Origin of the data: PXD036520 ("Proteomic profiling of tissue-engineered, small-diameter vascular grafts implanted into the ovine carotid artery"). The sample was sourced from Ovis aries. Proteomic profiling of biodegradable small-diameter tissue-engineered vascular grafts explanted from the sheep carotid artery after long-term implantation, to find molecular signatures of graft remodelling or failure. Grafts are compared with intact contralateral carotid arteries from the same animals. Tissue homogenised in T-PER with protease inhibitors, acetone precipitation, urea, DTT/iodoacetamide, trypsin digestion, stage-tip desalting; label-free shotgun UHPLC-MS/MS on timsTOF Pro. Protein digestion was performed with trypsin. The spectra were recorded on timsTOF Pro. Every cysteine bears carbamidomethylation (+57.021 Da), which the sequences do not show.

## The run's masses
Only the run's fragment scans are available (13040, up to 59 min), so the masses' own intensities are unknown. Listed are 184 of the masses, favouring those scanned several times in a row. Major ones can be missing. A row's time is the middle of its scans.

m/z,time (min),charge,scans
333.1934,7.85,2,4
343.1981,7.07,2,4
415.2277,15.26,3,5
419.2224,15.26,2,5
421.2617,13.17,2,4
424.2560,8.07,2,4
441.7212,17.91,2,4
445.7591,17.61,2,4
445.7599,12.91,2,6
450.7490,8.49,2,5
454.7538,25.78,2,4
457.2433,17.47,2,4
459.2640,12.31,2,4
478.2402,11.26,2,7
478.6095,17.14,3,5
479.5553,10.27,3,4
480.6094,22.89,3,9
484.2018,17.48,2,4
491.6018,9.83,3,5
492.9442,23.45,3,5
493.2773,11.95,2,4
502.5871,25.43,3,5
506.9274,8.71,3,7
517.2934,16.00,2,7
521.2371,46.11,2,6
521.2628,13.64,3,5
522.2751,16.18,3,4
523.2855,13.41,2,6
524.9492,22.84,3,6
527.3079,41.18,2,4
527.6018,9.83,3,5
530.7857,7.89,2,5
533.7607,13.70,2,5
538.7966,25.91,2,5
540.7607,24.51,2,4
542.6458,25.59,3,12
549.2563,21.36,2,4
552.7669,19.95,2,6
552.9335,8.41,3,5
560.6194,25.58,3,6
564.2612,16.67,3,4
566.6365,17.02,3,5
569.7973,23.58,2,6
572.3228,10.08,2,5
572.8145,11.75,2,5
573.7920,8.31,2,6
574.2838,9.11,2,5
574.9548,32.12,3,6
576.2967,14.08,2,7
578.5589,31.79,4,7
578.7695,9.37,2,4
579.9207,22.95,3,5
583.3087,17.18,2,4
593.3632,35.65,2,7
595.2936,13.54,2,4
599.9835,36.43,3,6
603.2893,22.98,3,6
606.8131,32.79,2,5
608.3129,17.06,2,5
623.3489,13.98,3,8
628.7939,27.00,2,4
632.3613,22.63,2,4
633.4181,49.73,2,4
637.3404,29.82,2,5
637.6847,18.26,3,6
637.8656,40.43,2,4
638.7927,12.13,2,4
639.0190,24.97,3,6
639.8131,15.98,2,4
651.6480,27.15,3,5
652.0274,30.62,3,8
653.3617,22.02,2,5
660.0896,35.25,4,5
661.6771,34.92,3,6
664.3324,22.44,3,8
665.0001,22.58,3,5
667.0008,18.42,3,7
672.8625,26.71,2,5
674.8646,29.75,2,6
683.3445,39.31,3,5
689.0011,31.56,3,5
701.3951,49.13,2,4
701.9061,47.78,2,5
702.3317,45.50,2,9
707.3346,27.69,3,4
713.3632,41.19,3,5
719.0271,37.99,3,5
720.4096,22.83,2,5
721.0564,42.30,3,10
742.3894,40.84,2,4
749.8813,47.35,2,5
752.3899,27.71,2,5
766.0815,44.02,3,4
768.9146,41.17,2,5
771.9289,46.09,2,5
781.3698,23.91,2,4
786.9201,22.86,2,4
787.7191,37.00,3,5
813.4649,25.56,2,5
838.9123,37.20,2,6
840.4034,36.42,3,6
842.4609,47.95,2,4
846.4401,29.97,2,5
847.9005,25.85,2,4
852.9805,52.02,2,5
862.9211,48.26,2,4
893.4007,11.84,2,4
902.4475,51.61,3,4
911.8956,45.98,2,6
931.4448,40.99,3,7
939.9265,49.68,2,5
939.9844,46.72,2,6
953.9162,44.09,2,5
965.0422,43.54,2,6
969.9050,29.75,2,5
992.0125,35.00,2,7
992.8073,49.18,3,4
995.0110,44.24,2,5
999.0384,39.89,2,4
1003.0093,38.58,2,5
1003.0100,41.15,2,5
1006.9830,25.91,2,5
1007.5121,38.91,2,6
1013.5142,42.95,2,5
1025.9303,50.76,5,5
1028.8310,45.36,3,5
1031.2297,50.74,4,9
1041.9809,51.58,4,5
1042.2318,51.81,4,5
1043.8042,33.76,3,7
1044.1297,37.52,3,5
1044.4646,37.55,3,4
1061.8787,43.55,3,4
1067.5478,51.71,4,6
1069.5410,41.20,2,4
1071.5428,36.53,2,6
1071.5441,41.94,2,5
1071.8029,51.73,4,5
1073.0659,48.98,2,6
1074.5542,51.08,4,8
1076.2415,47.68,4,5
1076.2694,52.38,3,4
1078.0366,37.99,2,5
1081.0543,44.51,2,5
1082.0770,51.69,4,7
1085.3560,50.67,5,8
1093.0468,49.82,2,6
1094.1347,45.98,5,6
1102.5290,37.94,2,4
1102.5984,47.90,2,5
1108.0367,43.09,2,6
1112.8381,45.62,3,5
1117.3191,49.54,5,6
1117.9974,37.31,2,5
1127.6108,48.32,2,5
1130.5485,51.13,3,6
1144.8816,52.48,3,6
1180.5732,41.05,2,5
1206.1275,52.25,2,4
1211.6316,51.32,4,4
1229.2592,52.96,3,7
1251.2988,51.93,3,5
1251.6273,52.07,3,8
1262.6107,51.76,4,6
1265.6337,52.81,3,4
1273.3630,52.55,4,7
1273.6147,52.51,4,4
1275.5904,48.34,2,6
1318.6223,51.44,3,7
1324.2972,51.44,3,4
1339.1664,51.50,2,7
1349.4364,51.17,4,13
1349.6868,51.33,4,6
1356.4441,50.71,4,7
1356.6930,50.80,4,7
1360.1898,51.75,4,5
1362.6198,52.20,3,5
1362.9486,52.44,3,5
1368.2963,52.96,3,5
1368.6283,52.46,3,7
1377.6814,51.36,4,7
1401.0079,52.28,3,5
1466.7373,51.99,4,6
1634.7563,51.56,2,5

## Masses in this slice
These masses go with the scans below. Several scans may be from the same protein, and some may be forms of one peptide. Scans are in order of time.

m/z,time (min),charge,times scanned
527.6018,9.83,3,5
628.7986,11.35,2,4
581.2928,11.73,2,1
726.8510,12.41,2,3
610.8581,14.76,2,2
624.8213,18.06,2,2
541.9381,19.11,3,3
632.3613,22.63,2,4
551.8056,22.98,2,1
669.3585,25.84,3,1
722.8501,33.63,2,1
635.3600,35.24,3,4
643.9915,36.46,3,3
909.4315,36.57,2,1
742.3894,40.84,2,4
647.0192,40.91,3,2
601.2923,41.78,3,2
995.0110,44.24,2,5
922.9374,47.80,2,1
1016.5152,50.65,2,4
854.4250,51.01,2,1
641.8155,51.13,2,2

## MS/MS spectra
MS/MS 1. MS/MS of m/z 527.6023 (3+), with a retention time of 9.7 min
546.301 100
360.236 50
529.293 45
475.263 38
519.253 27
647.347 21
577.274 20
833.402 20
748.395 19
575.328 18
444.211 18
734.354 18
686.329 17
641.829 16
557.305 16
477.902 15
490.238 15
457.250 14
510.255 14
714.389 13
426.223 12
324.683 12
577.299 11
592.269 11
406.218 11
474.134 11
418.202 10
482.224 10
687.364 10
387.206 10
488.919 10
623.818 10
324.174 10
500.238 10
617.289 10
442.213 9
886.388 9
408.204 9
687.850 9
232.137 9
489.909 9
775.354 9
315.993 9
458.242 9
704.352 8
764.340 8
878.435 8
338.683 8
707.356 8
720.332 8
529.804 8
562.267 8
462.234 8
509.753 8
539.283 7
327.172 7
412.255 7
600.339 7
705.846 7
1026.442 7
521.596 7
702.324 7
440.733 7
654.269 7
Call: LGEKFEETTADGRK, confident, 99%
Protein: Fatty acid binding protein 5 (FABP5, A0AC11D781)
Peak labels: 360.24 y3 | 475.26 y4 | 546.30 y5 | 647.35 y6 | 324.17 y6 2+ | 748.40 y7 | 577.27 y10 2+ | 705.85 y12 2+ | 734.35 y13 2+ | 489.91 y13 3+ | 575.33 b5 | 704.35 b6 | 833.40 b7 | 457.25 y4-H2O | 458.24 y4-NH3 | 557.31 b5-H2O | 408.20 b7-H2O 2+ | 521.60 p-H2O 3+ | 462.23 internal GEKF

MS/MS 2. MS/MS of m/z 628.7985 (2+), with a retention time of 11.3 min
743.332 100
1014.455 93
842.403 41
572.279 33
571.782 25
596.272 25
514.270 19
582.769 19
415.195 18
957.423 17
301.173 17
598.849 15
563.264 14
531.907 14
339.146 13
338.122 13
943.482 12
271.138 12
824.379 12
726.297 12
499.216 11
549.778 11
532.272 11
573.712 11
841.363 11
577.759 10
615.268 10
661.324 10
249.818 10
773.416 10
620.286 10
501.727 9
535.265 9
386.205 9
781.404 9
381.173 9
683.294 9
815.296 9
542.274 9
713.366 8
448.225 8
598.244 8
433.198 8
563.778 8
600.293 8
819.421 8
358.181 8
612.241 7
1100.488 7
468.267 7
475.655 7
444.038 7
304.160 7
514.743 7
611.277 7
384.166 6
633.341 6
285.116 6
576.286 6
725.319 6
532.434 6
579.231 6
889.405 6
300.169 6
Call: GGKGDVFYEER, confident, 99%
Protein: Heme binding protein 1 (HEBP1, A0AC11D1Y8)
Peak labels: 304.16 y2 | 433.20 y3 | 596.27 y4 | 743.33 y5 | 842.40 y6 | 957.42 y7 | 1014.46 y8 | 571.78 y9 2+ | 600.29 y10 2+ | 300.17 b4 | 415.20 b5 | 514.27 b6 | 661.32 b7 | 824.38 b8 | 579.23 y4-NH3 | 725.32 y5-H2O | 726.30 y5-NH3 | 499.22 y8-NH3 2+ | 563.26 y9-NH3 2+ | 620.29 p-NH3 2+ | 572.28 y9 2+ 13C

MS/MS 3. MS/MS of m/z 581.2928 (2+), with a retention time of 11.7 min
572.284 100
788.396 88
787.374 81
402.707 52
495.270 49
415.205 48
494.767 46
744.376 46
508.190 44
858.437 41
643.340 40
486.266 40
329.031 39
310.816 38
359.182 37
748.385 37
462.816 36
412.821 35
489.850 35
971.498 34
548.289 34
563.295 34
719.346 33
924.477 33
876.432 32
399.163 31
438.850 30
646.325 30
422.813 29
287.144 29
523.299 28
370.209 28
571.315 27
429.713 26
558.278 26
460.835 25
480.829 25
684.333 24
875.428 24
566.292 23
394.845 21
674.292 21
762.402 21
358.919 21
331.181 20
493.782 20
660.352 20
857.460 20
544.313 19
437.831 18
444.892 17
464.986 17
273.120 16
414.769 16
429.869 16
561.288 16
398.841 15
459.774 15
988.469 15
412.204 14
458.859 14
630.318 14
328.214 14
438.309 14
Call: (ac)-MLAGSGSQGRR, confident, 98%
Protein: Caldesmon 1 (CALD1, A0AC11AMB6)
Peak labels: 660.35 y6 | 402.71 y8 2+ | 875.43 y9 | 494.77 y10 2+ | 287.14 b2 | 415.21 b4 | 643.34 y6-NH3 | 787.37 y8-NH3 | 429.71 y9-NH3 2+ | 971.50 y10-NH3 | 572.28 p-H2O 2+ | 273.12 internal GSQ | 495.27 y10 2+ 13C

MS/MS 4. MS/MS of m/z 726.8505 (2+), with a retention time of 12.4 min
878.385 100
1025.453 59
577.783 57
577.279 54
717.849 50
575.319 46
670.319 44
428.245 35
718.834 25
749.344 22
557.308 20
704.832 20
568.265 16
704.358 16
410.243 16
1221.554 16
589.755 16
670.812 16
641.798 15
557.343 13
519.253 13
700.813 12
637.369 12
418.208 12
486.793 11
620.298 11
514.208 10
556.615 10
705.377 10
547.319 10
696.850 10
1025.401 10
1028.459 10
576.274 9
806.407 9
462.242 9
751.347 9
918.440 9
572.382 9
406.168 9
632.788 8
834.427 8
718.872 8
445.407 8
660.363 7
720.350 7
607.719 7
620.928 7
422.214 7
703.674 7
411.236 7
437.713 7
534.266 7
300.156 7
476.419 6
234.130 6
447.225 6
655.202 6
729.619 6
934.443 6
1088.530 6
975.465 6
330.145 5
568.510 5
Against scan 1, the neutral mass is about 128.10 Da lighter. The peaks in common include that scan's b5 and b6. Shifted by that mass, divided by the ion's charge: that scan's y5 to 418.21 (y4 here), y6 to 519.25 (y5 here), y7 to 620.30 (y6 here), y12 2+ to 641.80 (y11 2+ here), y13 2+ to 670.32 (y12 2+ here).
Call: LGEKFEETTADGR, confident, 99%
Protein: Fatty acid binding protein 5 (FABP5, A0AC11D781)
Peak labels: 418.21 y4 | 519.25 y5 | 620.30 y6 | 749.34 y7 | 878.39 y8 | 1025.45 y9 | 577.28 y10 2+ | 641.80 y11 2+ | 670.32 y12 2+ | 300.16 b3 | 428.25 b4 | 575.32 b5 | 704.36 b6 | 934.44 b8 | 1221.55 b11 | 330.15 y3-NH3 | 568.27 y10-H2O 2+ | 632.79 y11-H2O 2+ | 410.24 b4-H2O | 557.31 b5-H2O | 1088.53 b10-H2O | 717.85 p-H2O 2+ | 577.78 y10 2+ 13C

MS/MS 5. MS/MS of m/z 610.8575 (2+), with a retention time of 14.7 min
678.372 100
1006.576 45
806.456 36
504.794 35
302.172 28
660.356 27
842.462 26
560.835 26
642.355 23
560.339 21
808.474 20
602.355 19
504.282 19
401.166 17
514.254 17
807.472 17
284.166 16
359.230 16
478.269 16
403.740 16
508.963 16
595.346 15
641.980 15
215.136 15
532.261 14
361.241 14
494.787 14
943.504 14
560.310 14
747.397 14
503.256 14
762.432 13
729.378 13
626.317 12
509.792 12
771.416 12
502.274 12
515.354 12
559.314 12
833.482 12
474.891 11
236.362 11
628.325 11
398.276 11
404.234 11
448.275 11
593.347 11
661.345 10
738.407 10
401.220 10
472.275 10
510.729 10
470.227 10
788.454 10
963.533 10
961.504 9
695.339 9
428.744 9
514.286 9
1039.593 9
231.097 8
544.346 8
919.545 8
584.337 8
Call: TLSIKTESTLK, confident, 99%
Protein: Fatty acid binding protein 5 (FABP5, A0AC11D781)
Peak labels: 361.24 y3 | 448.28 y4 | 678.37 y6 | 806.46 y7 | 403.74 y7 2+ | 919.55 y8 | 1006.58 y9 | 560.34 y10 2+ | 215.14 b2 | 302.17 b3 | 961.50 b9 | 559.31 y5-H2O | 660.36 y6-H2O | 661.35 y6-NH3 | 788.45 y7-H2O | 494.79 y9-H2O 2+ | 284.17 b3-H2O | 842.46 b8-H2O | 943.50 b9-H2O | 602.36 p-NH3 2+ | 231.10 internal TE | 472.28 internal IKTE

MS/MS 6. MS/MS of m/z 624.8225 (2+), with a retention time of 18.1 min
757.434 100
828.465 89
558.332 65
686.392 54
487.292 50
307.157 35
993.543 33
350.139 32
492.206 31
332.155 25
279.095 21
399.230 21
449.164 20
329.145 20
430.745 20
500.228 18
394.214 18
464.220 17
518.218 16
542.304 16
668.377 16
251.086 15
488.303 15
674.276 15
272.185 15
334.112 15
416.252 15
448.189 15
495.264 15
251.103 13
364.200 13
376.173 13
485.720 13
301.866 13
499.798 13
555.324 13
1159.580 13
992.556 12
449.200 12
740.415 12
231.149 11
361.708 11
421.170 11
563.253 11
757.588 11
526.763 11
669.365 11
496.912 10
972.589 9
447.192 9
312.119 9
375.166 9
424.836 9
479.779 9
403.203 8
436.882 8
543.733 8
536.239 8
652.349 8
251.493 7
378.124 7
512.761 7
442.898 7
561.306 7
Call: AADYAAQAAQLR, probable, 90%
Protein: Heme binding protein 1 (HEBP1, A0AC11D1Y8)
Peak labels: 487.29 y4 | 558.33 y5 | 686.39 y6 | 757.43 y7 | 828.47 y8 | 421.17 b4 | 492.21 b5 | 399.23 y3-NH3 | 669.37 y6-NH3 | 1159.58 y11-H2O | 674.28 b7-NH3 | 251.10 internal DY-CO | 279.10 internal DY

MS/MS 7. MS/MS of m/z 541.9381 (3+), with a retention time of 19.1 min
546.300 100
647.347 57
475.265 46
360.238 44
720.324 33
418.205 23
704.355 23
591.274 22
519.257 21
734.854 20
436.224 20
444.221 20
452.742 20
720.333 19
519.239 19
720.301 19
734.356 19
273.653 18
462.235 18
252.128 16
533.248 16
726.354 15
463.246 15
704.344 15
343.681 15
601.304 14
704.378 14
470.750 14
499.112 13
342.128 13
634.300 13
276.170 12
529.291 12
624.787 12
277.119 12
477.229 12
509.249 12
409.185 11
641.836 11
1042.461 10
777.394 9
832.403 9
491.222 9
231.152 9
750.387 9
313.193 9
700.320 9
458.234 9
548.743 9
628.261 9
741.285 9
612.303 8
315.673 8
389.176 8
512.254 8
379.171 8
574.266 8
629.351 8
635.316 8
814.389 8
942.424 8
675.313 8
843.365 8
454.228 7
Call: (carb)-LGEKFEETTADGRK, possible, 40%
Protein: Fatty acid binding protein 5 (FABP5, A0AC11D781), if the peptide is right
Peak labels: 360.24 y3 | 475.27 y4 | 546.30 y5 | 273.65 y5 2+ | 647.35 y6 | 734.36 y13 2+ | 458.23 y4-NH3 | 454.23 b4-NH3 | 601.30 b5-NH3 | 462.24 internal GEKF | 734.85 y13 2+ 13C

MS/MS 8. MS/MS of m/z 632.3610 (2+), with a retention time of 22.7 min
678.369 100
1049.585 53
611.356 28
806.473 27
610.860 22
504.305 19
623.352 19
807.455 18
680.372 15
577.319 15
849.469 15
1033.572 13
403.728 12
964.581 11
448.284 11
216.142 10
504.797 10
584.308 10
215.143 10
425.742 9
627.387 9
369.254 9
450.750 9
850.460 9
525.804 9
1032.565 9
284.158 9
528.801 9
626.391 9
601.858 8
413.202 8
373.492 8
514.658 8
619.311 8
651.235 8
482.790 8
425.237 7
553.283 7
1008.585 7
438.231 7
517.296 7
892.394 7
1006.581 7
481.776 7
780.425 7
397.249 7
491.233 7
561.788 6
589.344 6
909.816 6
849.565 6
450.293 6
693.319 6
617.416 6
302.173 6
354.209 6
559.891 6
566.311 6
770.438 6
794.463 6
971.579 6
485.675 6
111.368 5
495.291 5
Against scan 5, the neutral mass is about 43.01 Da heavier. The peaks in common include scan 5's b2, b3, y4 and y6. Shifted by that mass, divided by the ion's charge: that scan's y7 to 849.47, y7 2+ to 425.24, y9 to 1049.59.
Call: TLSIK(carb)TESTLK, probable, 90%
Protein: Fatty acid binding protein 5 (FABP5, A0AC11D781)
Peak labels: 448.28 y4 | 577.32 y5 | 678.37 y6 | 849.47 y7 | 425.24 y7 2+ | 481.78 y8 2+ | 1049.59 y9 | 215.14 b2 | 302.17 b3 | 1032.57 y9-NH3 | 284.16 b3-H2O | 397.25 b4-H2O | 623.35 p-H2O 2+

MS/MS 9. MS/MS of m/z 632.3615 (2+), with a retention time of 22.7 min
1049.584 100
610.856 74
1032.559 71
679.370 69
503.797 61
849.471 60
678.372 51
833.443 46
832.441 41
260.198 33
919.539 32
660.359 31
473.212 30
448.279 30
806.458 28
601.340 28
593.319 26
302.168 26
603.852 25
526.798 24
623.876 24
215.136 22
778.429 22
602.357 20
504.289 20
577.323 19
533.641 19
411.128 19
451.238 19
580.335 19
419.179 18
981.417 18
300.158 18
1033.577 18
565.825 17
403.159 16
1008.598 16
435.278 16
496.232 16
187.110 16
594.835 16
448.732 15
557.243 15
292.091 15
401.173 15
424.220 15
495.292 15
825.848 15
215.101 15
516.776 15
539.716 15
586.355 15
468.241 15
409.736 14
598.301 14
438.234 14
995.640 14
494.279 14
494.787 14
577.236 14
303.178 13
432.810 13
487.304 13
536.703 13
Same precursor as scan 8 and at about the same time. Shared peaks include that scan's b2, b3, y4, y5, y6, y7 and y9.
Call: TLSIK(carb)TESTLK, probable, 90%
Protein: Fatty acid binding protein 5 (FABP5, A0AC11D781)
Peak labels: 260.20 y2 | 448.28 y4 | 577.32 y5 | 678.37 y6 | 849.47 y7 | 1049.58 y9 | 215.14 b2 | 302.17 b3 | 586.36 b5 | 660.36 y6-H2O | 832.44 y7-NH3 | 1032.56 y9-NH3 | 516.78 y9-NH3 2+ | 419.18 internal TEST

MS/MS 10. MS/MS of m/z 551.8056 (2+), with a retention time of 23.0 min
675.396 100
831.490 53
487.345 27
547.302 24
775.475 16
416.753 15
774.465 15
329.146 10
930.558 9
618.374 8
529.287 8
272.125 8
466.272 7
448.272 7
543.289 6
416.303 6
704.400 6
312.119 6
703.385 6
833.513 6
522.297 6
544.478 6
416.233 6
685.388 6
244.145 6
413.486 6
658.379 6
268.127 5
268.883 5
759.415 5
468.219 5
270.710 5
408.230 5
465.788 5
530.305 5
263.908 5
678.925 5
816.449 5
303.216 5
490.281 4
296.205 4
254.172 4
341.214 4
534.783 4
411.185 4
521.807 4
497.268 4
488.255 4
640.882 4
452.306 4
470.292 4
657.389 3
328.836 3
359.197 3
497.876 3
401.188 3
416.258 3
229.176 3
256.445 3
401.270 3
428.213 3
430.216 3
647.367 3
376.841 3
Call: (carb)-EVGVGMALRK, probable, 85%
Protein: Fatty acid binding protein 5 (FABP5, A0AC11D781)
Peak labels: 303.22 y2 | 416.30 y3 | 618.37 y5 | 675.40 y6 | 774.47 y7 | 831.49 y8 | 930.56 y9 | 465.79 y9 2+ | 272.13 b2 | 329.15 b3 | 428.21 b4 | 658.38 y6-NH3 | 543.29 p-NH3 2+

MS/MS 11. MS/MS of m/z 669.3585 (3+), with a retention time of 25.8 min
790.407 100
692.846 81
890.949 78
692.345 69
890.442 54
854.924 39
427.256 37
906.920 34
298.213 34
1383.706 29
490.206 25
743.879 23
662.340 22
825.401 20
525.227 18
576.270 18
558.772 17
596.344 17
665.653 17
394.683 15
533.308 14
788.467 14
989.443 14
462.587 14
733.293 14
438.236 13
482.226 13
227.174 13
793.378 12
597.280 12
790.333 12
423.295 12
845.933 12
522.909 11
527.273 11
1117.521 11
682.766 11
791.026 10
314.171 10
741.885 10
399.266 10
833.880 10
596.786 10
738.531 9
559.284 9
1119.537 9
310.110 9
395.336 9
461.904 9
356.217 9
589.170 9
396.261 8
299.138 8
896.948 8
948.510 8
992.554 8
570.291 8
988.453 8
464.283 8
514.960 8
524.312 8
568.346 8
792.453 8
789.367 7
Call: LLAEPVPGIKAEPDESNAR, probable, 90%
Protein: Ubiquitin-conjugating enzyme (UBE2N, C5IS99)
Peak labels: 576.27 y5 | 394.68 y7 2+ | 558.77 y10 2+ | 1383.71 y13 | 692.35 y13 2+ | 741.89 y14 2+ | 790.41 y15 2+ | 854.92 y16 2+ | 570.29 y16 3+ | 890.44 y17 2+ | 227.17 b2 | 298.21 b3 | 427.26 b4 | 524.31 b5 | 845.93 y16-H2O 2+ | 314.17 internal LAE | 396.26 internal PGIK | 596.34 internal PGIKAE | 692.85 y13 2+ 13C | 890.95 y17 2+ 13C

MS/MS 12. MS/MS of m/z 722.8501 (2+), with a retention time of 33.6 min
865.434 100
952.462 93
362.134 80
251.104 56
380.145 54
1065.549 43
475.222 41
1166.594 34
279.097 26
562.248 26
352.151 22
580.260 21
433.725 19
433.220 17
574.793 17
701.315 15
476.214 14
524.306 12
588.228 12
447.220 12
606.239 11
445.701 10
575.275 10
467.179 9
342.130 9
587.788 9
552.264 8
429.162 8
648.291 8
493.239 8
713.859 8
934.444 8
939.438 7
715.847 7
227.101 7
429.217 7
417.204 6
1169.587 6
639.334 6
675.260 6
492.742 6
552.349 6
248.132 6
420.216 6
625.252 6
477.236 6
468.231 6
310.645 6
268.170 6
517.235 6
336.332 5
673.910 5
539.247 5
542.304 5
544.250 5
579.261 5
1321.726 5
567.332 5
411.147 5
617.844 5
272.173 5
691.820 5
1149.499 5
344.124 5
Call: DYTLSPEDYTLK, confident, 99%
Protein: Cathepsin D (CTSD, A0AC11BC28)
Peak labels: 524.31 y4 | 639.33 y5 | 865.43 y7 | 433.22 y7 2+ | 952.46 y8 | 1065.55 y9 | 1166.59 y10 | 279.10 b2 | 380.15 b3 | 580.26 b5 | 934.44 y8-H2O | 574.79 y10-H2O 2+ | 362.13 b3-H2O | 475.22 b4-H2O | 562.25 b5-H2O | 251.10 a2 | 352.15 a3 | 552.26 a5 | 227.10 internal PE | 342.13 internal PED | 429.16 internal SPED | 606.24 internal PEDYT | 433.73 y7 2+ 13C

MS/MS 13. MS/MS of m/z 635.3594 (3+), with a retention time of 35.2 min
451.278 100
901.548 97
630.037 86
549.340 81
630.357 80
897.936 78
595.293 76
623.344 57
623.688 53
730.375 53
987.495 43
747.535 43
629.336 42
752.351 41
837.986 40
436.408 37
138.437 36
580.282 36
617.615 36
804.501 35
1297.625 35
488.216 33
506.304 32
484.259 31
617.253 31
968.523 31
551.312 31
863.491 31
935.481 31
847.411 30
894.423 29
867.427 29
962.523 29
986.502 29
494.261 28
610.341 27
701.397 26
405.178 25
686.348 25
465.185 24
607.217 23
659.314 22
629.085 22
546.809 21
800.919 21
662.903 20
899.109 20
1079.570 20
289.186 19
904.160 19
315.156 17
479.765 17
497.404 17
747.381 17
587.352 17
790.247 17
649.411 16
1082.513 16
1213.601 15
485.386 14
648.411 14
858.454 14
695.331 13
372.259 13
Call: QTFGEAIKQPGVVFIAAK, probable, 90%
Protein: Cathepsin D (CTSD, A0AC11BC28)
Peak labels: 289.19 y3 | 549.34 y5 | 648.41 y6 | 804.50 y8 | 901.55 y9 | 451.28 y9 2+ | 837.99 y16 2+ | 747.38 b7 | 662.90 y13-NH3 2+ | 617.25 b6-NH3 | 986.50 b9-NH3 | 405.18 internal FGEA

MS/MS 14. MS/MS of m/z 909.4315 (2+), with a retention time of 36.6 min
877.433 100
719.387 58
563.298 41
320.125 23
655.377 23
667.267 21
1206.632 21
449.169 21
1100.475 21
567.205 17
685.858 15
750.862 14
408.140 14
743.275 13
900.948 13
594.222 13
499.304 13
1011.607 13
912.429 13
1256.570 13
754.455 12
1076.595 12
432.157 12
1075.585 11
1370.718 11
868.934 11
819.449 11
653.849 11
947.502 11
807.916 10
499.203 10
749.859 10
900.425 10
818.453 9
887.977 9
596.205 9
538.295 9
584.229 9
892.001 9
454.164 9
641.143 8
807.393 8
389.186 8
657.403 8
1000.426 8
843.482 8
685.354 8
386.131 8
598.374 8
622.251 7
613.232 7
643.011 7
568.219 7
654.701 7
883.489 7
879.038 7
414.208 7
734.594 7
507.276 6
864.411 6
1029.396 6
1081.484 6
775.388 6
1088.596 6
Call: GFDEYMKEVGVGM(ox)ALR, confident, 99%
Protein: Fatty acid binding protein 5 (FABP5, A0AC11D781)
Peak labels: 563.30 y5 | 719.39 y7 | 818.45 y8 | 947.50 y9 | 1075.59 y10 | 538.30 y10 2+ | 1206.63 y11 | 685.35 y12 2+ | 749.86 y13 2+ | 807.39 y14 2+ | 320.13 b3 | 449.17 b4 | 743.28 b6 | 1000.43 b8 | 754.46 y8-CH4SO | 775.39 y14-CH4SO 2+ | 594.22 b5-H2O | 1081.48 b9-H2O | 877.43 p-CH4SO 2+ | 900.43 p-H2O 2+ | 389.19 internal MKE | 408.14 internal DEY | 1076.60 y10 13C

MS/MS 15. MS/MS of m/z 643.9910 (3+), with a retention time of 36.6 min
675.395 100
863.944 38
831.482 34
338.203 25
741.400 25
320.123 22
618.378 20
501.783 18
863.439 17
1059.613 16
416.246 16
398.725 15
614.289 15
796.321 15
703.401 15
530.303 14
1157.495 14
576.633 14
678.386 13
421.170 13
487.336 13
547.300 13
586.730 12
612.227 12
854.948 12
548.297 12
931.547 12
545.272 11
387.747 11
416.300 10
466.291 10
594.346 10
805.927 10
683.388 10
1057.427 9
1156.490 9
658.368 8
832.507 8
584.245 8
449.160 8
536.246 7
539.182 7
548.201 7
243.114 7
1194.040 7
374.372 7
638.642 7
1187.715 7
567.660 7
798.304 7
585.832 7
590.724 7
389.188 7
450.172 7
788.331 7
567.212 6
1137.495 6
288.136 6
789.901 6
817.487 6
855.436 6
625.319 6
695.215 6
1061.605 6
Against scan 14, this peptide measures about 112.10 Da heavier. Recurring here: scan 14's b3 and b4. Moved by the same mass, divided by the ion's charge: scan 14's y5 to 675.40 (y6 here), y7 to 831.48 (y8 here), y9 to 1059.61 (y10 here), y10 2+ to 594.35 (y11 2+ here), y12 2+ to 741.40 (y13 2+ here).
Call: GFDEYMKEVGVGMALRK, confident, 99%
Protein: Fatty acid binding protein 5 (FABP5, A0AC11D781)
Peak labels: 416.30 y3 | 487.34 y4 | 618.38 y5 | 675.40 y6 | 338.20 y6 2+ | 831.48 y8 | 416.25 y8 2+ | 1059.61 y10 | 530.30 y10 2+ | 1187.72 y11 | 594.35 y11 2+ | 741.40 y13 2+ | 805.93 y14 2+ | 863.44 y15 2+ | 320.12 b3 | 449.16 b4 | 612.23 b5 | 1156.49 b10 | 658.37 y6-NH3 | 585.83 y11-NH3 2+ | 421.17 a4 | 288.14 internal VGM | 389.19 internal MKE | 539.18 internal DEYM

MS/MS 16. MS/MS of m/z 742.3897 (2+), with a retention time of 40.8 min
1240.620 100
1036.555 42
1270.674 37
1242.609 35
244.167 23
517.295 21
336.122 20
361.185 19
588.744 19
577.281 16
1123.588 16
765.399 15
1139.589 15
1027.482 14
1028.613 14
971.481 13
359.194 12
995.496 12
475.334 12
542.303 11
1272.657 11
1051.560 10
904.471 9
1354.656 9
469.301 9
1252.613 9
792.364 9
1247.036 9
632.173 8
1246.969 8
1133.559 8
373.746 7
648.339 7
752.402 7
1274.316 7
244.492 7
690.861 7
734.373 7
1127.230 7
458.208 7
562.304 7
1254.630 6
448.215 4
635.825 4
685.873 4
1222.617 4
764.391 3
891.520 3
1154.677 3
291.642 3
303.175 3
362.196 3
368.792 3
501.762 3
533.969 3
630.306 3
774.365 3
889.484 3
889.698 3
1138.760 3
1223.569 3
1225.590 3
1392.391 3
Call: NVFSFFLNRDPK, confident, 99%
Protein: Cathepsin D (CTSD, A0AC11BC28)
Peak labels: 244.17 y2 | 359.19 y3 | 889.48 y7 | 1036.56 y8 | 1123.59 y9 | 562.30 y9 2+ | 1270.67 y10 | 635.83 y10 2+ | 361.19 b3 | 448.22 b4 | 1240.62 b10 | 577.28 b5-H2O | 1222.62 b10-H2O | 1223.57 b10-NH3

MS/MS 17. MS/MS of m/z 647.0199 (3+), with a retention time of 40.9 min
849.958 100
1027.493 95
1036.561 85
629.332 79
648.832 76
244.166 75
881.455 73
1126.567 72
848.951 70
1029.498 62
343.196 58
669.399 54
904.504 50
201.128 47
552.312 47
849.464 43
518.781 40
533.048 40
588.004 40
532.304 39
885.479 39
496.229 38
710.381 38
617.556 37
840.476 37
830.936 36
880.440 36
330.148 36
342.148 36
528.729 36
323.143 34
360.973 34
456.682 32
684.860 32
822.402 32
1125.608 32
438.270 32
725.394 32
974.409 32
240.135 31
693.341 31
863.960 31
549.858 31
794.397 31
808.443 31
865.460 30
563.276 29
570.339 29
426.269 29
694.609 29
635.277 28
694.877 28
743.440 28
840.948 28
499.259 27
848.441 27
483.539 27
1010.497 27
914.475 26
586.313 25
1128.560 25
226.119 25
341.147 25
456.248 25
Call: LVDKNVFSFFLNRDPK, probable, 90%
Protein: Cathepsin D (CTSD, A0AC11BC28)
Peak labels: 244.17 y2 | 629.33 y5 | 1036.56 y8 | 518.78 y8 2+ | 863.96 y14 2+ | 669.40 b6 | 848.44 b14 2+ | 725.39 y6-NH3 | 438.27 b4-H2O | 552.31 b5-H2O | 885.48 b8-H2O | 343.20 internal VDK

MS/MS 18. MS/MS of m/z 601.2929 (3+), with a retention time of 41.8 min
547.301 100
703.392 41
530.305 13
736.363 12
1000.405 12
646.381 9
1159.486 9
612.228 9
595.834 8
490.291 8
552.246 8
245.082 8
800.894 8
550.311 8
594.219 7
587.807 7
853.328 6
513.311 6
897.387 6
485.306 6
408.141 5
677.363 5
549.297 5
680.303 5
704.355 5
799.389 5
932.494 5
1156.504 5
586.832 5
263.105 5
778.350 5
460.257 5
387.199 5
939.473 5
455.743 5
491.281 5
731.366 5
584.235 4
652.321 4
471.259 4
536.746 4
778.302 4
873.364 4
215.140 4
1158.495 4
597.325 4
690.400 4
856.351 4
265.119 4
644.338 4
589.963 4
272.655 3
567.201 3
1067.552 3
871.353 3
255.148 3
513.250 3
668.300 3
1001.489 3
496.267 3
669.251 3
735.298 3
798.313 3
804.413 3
Compared with scan 14, the neutral mass is about 15.99 Da lighter. The peaks in common include that scan's b8. Shifted by that mass, divided by the ion's charge: that scan's y5 to 547.30, y7 to 703.39, y10 2+ to 530.31, y12 2+ to 677.36, y14 2+ to 799.39.
Call: GFDEYMKEVGVGMALR, confident, 99%
Protein: Fatty acid binding protein 5 (FABP5, A0AC11D781)
Peak labels: 547.30 y5 | 646.38 y6 | 703.39 y7 | 530.31 y10 2+ | 595.83 y11 2+ | 677.36 y12 2+ | 799.39 y14 2+ | 612.23 b5 | 871.35 b7 | 1000.41 b8 | 1156.50 b10 | 594.22 b5-H2O | 584.24 a5 | 408.14 internal DEY | 552.25 internal EYMK

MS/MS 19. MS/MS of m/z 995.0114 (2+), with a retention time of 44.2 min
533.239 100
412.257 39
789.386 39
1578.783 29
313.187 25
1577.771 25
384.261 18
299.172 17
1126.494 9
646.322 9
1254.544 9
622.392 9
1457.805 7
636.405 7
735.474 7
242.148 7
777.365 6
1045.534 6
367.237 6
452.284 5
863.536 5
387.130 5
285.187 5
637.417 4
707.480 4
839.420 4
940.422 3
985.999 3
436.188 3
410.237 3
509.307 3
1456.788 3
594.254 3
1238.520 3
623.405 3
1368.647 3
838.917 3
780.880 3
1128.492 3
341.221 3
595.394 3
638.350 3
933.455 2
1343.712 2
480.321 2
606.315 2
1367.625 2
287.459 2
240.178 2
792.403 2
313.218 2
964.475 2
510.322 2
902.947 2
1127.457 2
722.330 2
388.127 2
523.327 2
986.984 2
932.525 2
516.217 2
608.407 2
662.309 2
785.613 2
Call: AIGAVPLIQGEYMIPCEK, confident, 99%
Protein: Cathepsin D (CTSD, A0AC11BC28)
Peak labels: 436.19 y3 | 533.24 y4 | 646.32 y5 | 777.37 y6 | 940.42 y7 | 1126.49 y9 | 1254.54 y10 | 1367.63 y11 | 1577.77 y13 | 789.39 y13 2+ | 838.92 y14 2+ | 902.95 y16 2+ | 242.15 b3 | 313.19 b4 | 412.26 b5 | 509.31 b6 | 622.39 b7 | 735.47 b8 | 863.54 b9 | 1343.71 b13 | 1456.79 b14 | 516.22 y4-NH3 | 780.88 y13-NH3 2+ | 384.26 a5 | 707.48 a8 | 986.00 p-H2O 2+ | 299.17 internal IQG | 387.13 internal PCE | 452.28 internal PLIQ | 638.35 internal PLIQGE | 839.42 y14 2+ 13C | 1578.78 y13 13C

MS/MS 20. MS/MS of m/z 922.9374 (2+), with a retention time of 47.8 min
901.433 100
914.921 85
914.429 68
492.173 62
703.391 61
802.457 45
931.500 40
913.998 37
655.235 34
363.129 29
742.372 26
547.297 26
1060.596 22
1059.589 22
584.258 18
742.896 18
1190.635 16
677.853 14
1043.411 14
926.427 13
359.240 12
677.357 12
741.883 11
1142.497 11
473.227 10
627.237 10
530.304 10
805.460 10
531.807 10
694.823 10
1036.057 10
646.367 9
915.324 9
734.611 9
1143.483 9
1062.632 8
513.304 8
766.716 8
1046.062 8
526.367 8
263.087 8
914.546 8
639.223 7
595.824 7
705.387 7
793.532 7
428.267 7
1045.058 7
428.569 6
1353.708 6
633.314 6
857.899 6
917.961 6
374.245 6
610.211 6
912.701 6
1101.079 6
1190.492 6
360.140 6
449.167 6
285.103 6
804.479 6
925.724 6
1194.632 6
Compared with scan 18, this peptide measures about 43.00 Da heavier. The peaks in common include scan 18's y5, y6, y7, y10 2+, y11 2+ and y12 2+. Moved by the same mass: scan 18's b5 to 655.24, b8 to 1043.41.
Call: (carb)-GFDEYMKEVGVGMALR, probable, 90%
Protein: Fatty acid binding protein 5 (FABP5, A0AC11D781)
Peak labels: 359.24 y3 | 547.30 y5 | 646.37 y6 | 703.39 y7 | 802.46 y8 | 931.50 y9 | 1059.59 y10 | 530.30 y10 2+ | 1190.64 y11 | 595.82 y11 2+ | 1353.71 y12 | 677.36 y12 2+ | 741.88 y13 2+ | 363.13 b3 | 492.17 b4 | 655.24 b5 | 1043.41 b8 | 1142.50 b9 | 627.24 a5 | 914.43 p-NH3 2+ | 677.85 y12 2+ 13C | 1060.60 y10 13C

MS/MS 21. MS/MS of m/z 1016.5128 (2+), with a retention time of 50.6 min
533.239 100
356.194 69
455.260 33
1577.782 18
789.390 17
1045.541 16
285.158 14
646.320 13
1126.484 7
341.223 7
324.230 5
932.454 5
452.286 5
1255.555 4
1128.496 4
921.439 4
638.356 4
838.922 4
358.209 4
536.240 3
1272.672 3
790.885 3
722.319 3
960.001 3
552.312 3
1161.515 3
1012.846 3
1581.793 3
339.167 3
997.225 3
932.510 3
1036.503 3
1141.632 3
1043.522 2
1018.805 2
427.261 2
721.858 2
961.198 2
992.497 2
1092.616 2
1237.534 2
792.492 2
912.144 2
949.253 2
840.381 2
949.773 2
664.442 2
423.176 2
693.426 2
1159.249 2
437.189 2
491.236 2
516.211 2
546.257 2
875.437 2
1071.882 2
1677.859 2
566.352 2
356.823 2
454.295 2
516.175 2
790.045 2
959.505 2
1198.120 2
Against scan 19, this peptide measures about 43.00 Da heavier. Shared peaks include that scan's y4, y5, y9, y13, y13 2+ and y14 2+. Shifted by that mass: scan 19's b3 to 285.16, b4 to 356.19, b5 to 455.26, b6 to 552.31.
Call: (carb)-AIGAVPLIQGEYMIPCEK, probable, 90%
Protein: Cathepsin D (CTSD, A0AC11BC28)
Peak labels: 533.24 y4 | 646.32 y5 | 1126.48 y9 | 1577.78 y13 | 789.39 y13 2+ | 838.92 y14 2+ | 959.51 y17 2+ | 285.16 b3 | 356.19 b4 | 455.26 b5 | 552.31 b6 | 1092.62 b11 | 516.21 y4-NH3 | 1237.53 y10-NH3 | 324.23 internal PLI | 452.29 internal PLIQ | 638.36 internal PLIQGE | 960.00 y17 2+ 13C

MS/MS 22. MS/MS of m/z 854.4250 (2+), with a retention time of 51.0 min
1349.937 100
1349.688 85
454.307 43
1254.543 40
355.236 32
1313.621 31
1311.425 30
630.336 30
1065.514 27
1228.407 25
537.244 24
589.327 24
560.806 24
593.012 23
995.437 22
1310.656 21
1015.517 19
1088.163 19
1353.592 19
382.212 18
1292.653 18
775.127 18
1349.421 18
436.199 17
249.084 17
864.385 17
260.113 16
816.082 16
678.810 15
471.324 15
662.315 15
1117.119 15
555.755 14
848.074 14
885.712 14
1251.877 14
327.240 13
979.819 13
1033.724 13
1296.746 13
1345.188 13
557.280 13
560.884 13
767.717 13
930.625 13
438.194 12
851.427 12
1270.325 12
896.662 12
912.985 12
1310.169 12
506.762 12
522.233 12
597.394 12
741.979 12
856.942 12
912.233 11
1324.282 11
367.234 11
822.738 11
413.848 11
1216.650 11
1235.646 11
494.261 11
Call: (carb)-LVVVCVMNNVTCTR, possible, 40%
Protein: Fatty acid binding protein 5 (FABP5, A0AC11D781), if the peptide is right
Peak labels: 436.20 y3 | 537.24 y4 | 864.39 y7 | 995.44 y8 | 1254.54 y10 | 1353.59 y11 | 355.24 b3 | 454.31 b4 | 327.24 a3

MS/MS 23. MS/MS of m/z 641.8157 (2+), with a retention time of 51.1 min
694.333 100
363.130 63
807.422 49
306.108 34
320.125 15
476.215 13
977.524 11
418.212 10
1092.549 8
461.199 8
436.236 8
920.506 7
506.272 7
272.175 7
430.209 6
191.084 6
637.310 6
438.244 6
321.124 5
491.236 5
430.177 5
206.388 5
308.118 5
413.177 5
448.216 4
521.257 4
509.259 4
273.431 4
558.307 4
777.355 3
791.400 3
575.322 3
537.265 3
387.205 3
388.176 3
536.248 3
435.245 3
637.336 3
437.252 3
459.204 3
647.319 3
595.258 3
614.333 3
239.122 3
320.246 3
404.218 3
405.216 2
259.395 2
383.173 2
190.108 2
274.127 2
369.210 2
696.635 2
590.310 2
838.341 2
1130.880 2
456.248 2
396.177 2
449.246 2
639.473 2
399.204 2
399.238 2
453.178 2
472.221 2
Call: (carb)-FDGILGMAYPR, probable, 90%
Protein: Cathepsin D (CTSD, A0AC11BC28)
Peak labels: 272.18 y2 | 506.27 y4 | 637.31 y5 | 694.33 y6 | 807.42 y7 | 404.22 y7 2+ | 920.51 y8 | 977.52 y9 | 1092.55 y10 | 191.08 b1 | 306.11 b2 | 363.13 b3 | 476.22 b4 | 777.36 b7 | 418.21 y3-NH3 | 448.22 a4

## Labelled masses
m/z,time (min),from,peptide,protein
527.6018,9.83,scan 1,LGEKFEETTADGRK,FABP5
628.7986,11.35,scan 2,GGKGDVFYEER,HEBP1
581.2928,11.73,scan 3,(ac)-MLAGSGSQGRR,CALD1
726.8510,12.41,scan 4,LGEKFEETTADGR,FABP5
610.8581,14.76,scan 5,TLSIKTESTLK,FABP5
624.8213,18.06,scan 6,AADYAAQAAQLR,HEBP1
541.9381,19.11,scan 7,(carb)-LGEKFEETTADGRK (only a guess),"FABP5, if the peptide is right"
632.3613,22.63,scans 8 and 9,TLSIK(carb)TESTLK,FABP5
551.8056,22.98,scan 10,(carb)-EVGVGMALRK,FABP5
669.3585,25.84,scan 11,LLAEPVPGIKAEPDESNAR,UBE2N
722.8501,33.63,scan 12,DYTLSPEDYTLK,CTSD
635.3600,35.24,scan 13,QTFGEAIKQPGVVFIAAK,CTSD
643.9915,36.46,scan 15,GFDEYMKEVGVGMALRK,FABP5
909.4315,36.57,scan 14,GFDEYMKEVGVGM(ox)ALR,FABP5
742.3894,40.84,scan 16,NVFSFFLNRDPK,CTSD
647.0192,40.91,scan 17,LVDKNVFSFFLNRDPK,CTSD
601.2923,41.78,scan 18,GFDEYMKEVGVGMALR,FABP5
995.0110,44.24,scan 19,AIGAVPLIQGEYMIPCEK,CTSD
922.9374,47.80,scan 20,(carb)-GFDEYMKEVGVGMALR,FABP5
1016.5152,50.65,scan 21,(carb)-AIGAVPLIQGEYMIPCEK,CTSD
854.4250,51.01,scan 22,(carb)-LVVVCVMNNVTCTR (only a guess),"FABP5, if the peptide is right"
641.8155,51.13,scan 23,(carb)-FDGILGMAYPR,CTSD

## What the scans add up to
- Scans 1, 4, 5, 8, 9, 10, 14, 15, 18 and 20: 6 peptides of Fatty acid binding protein 5 (FABP5, A0AC11D781). These scans cover residues 18-34, 51-61 and 69-82 of its 135 residues. Scans 7 and 22 may belong here too.
- Scans 2 and 6: 2 peptides of Heme binding protein 1 (HEBP1, A0AC11D1Y8). These scans cover residues 24-34 and 141-152 of its 191 residues.
- Scans 12, 13, 16, 17, 19, 21 and 23: 6 peptides of Cathepsin D (CTSD, A0AC11BC28). These scans cover residues 232-260, 278-293, 369-386 and 401-412 of its 467 residues.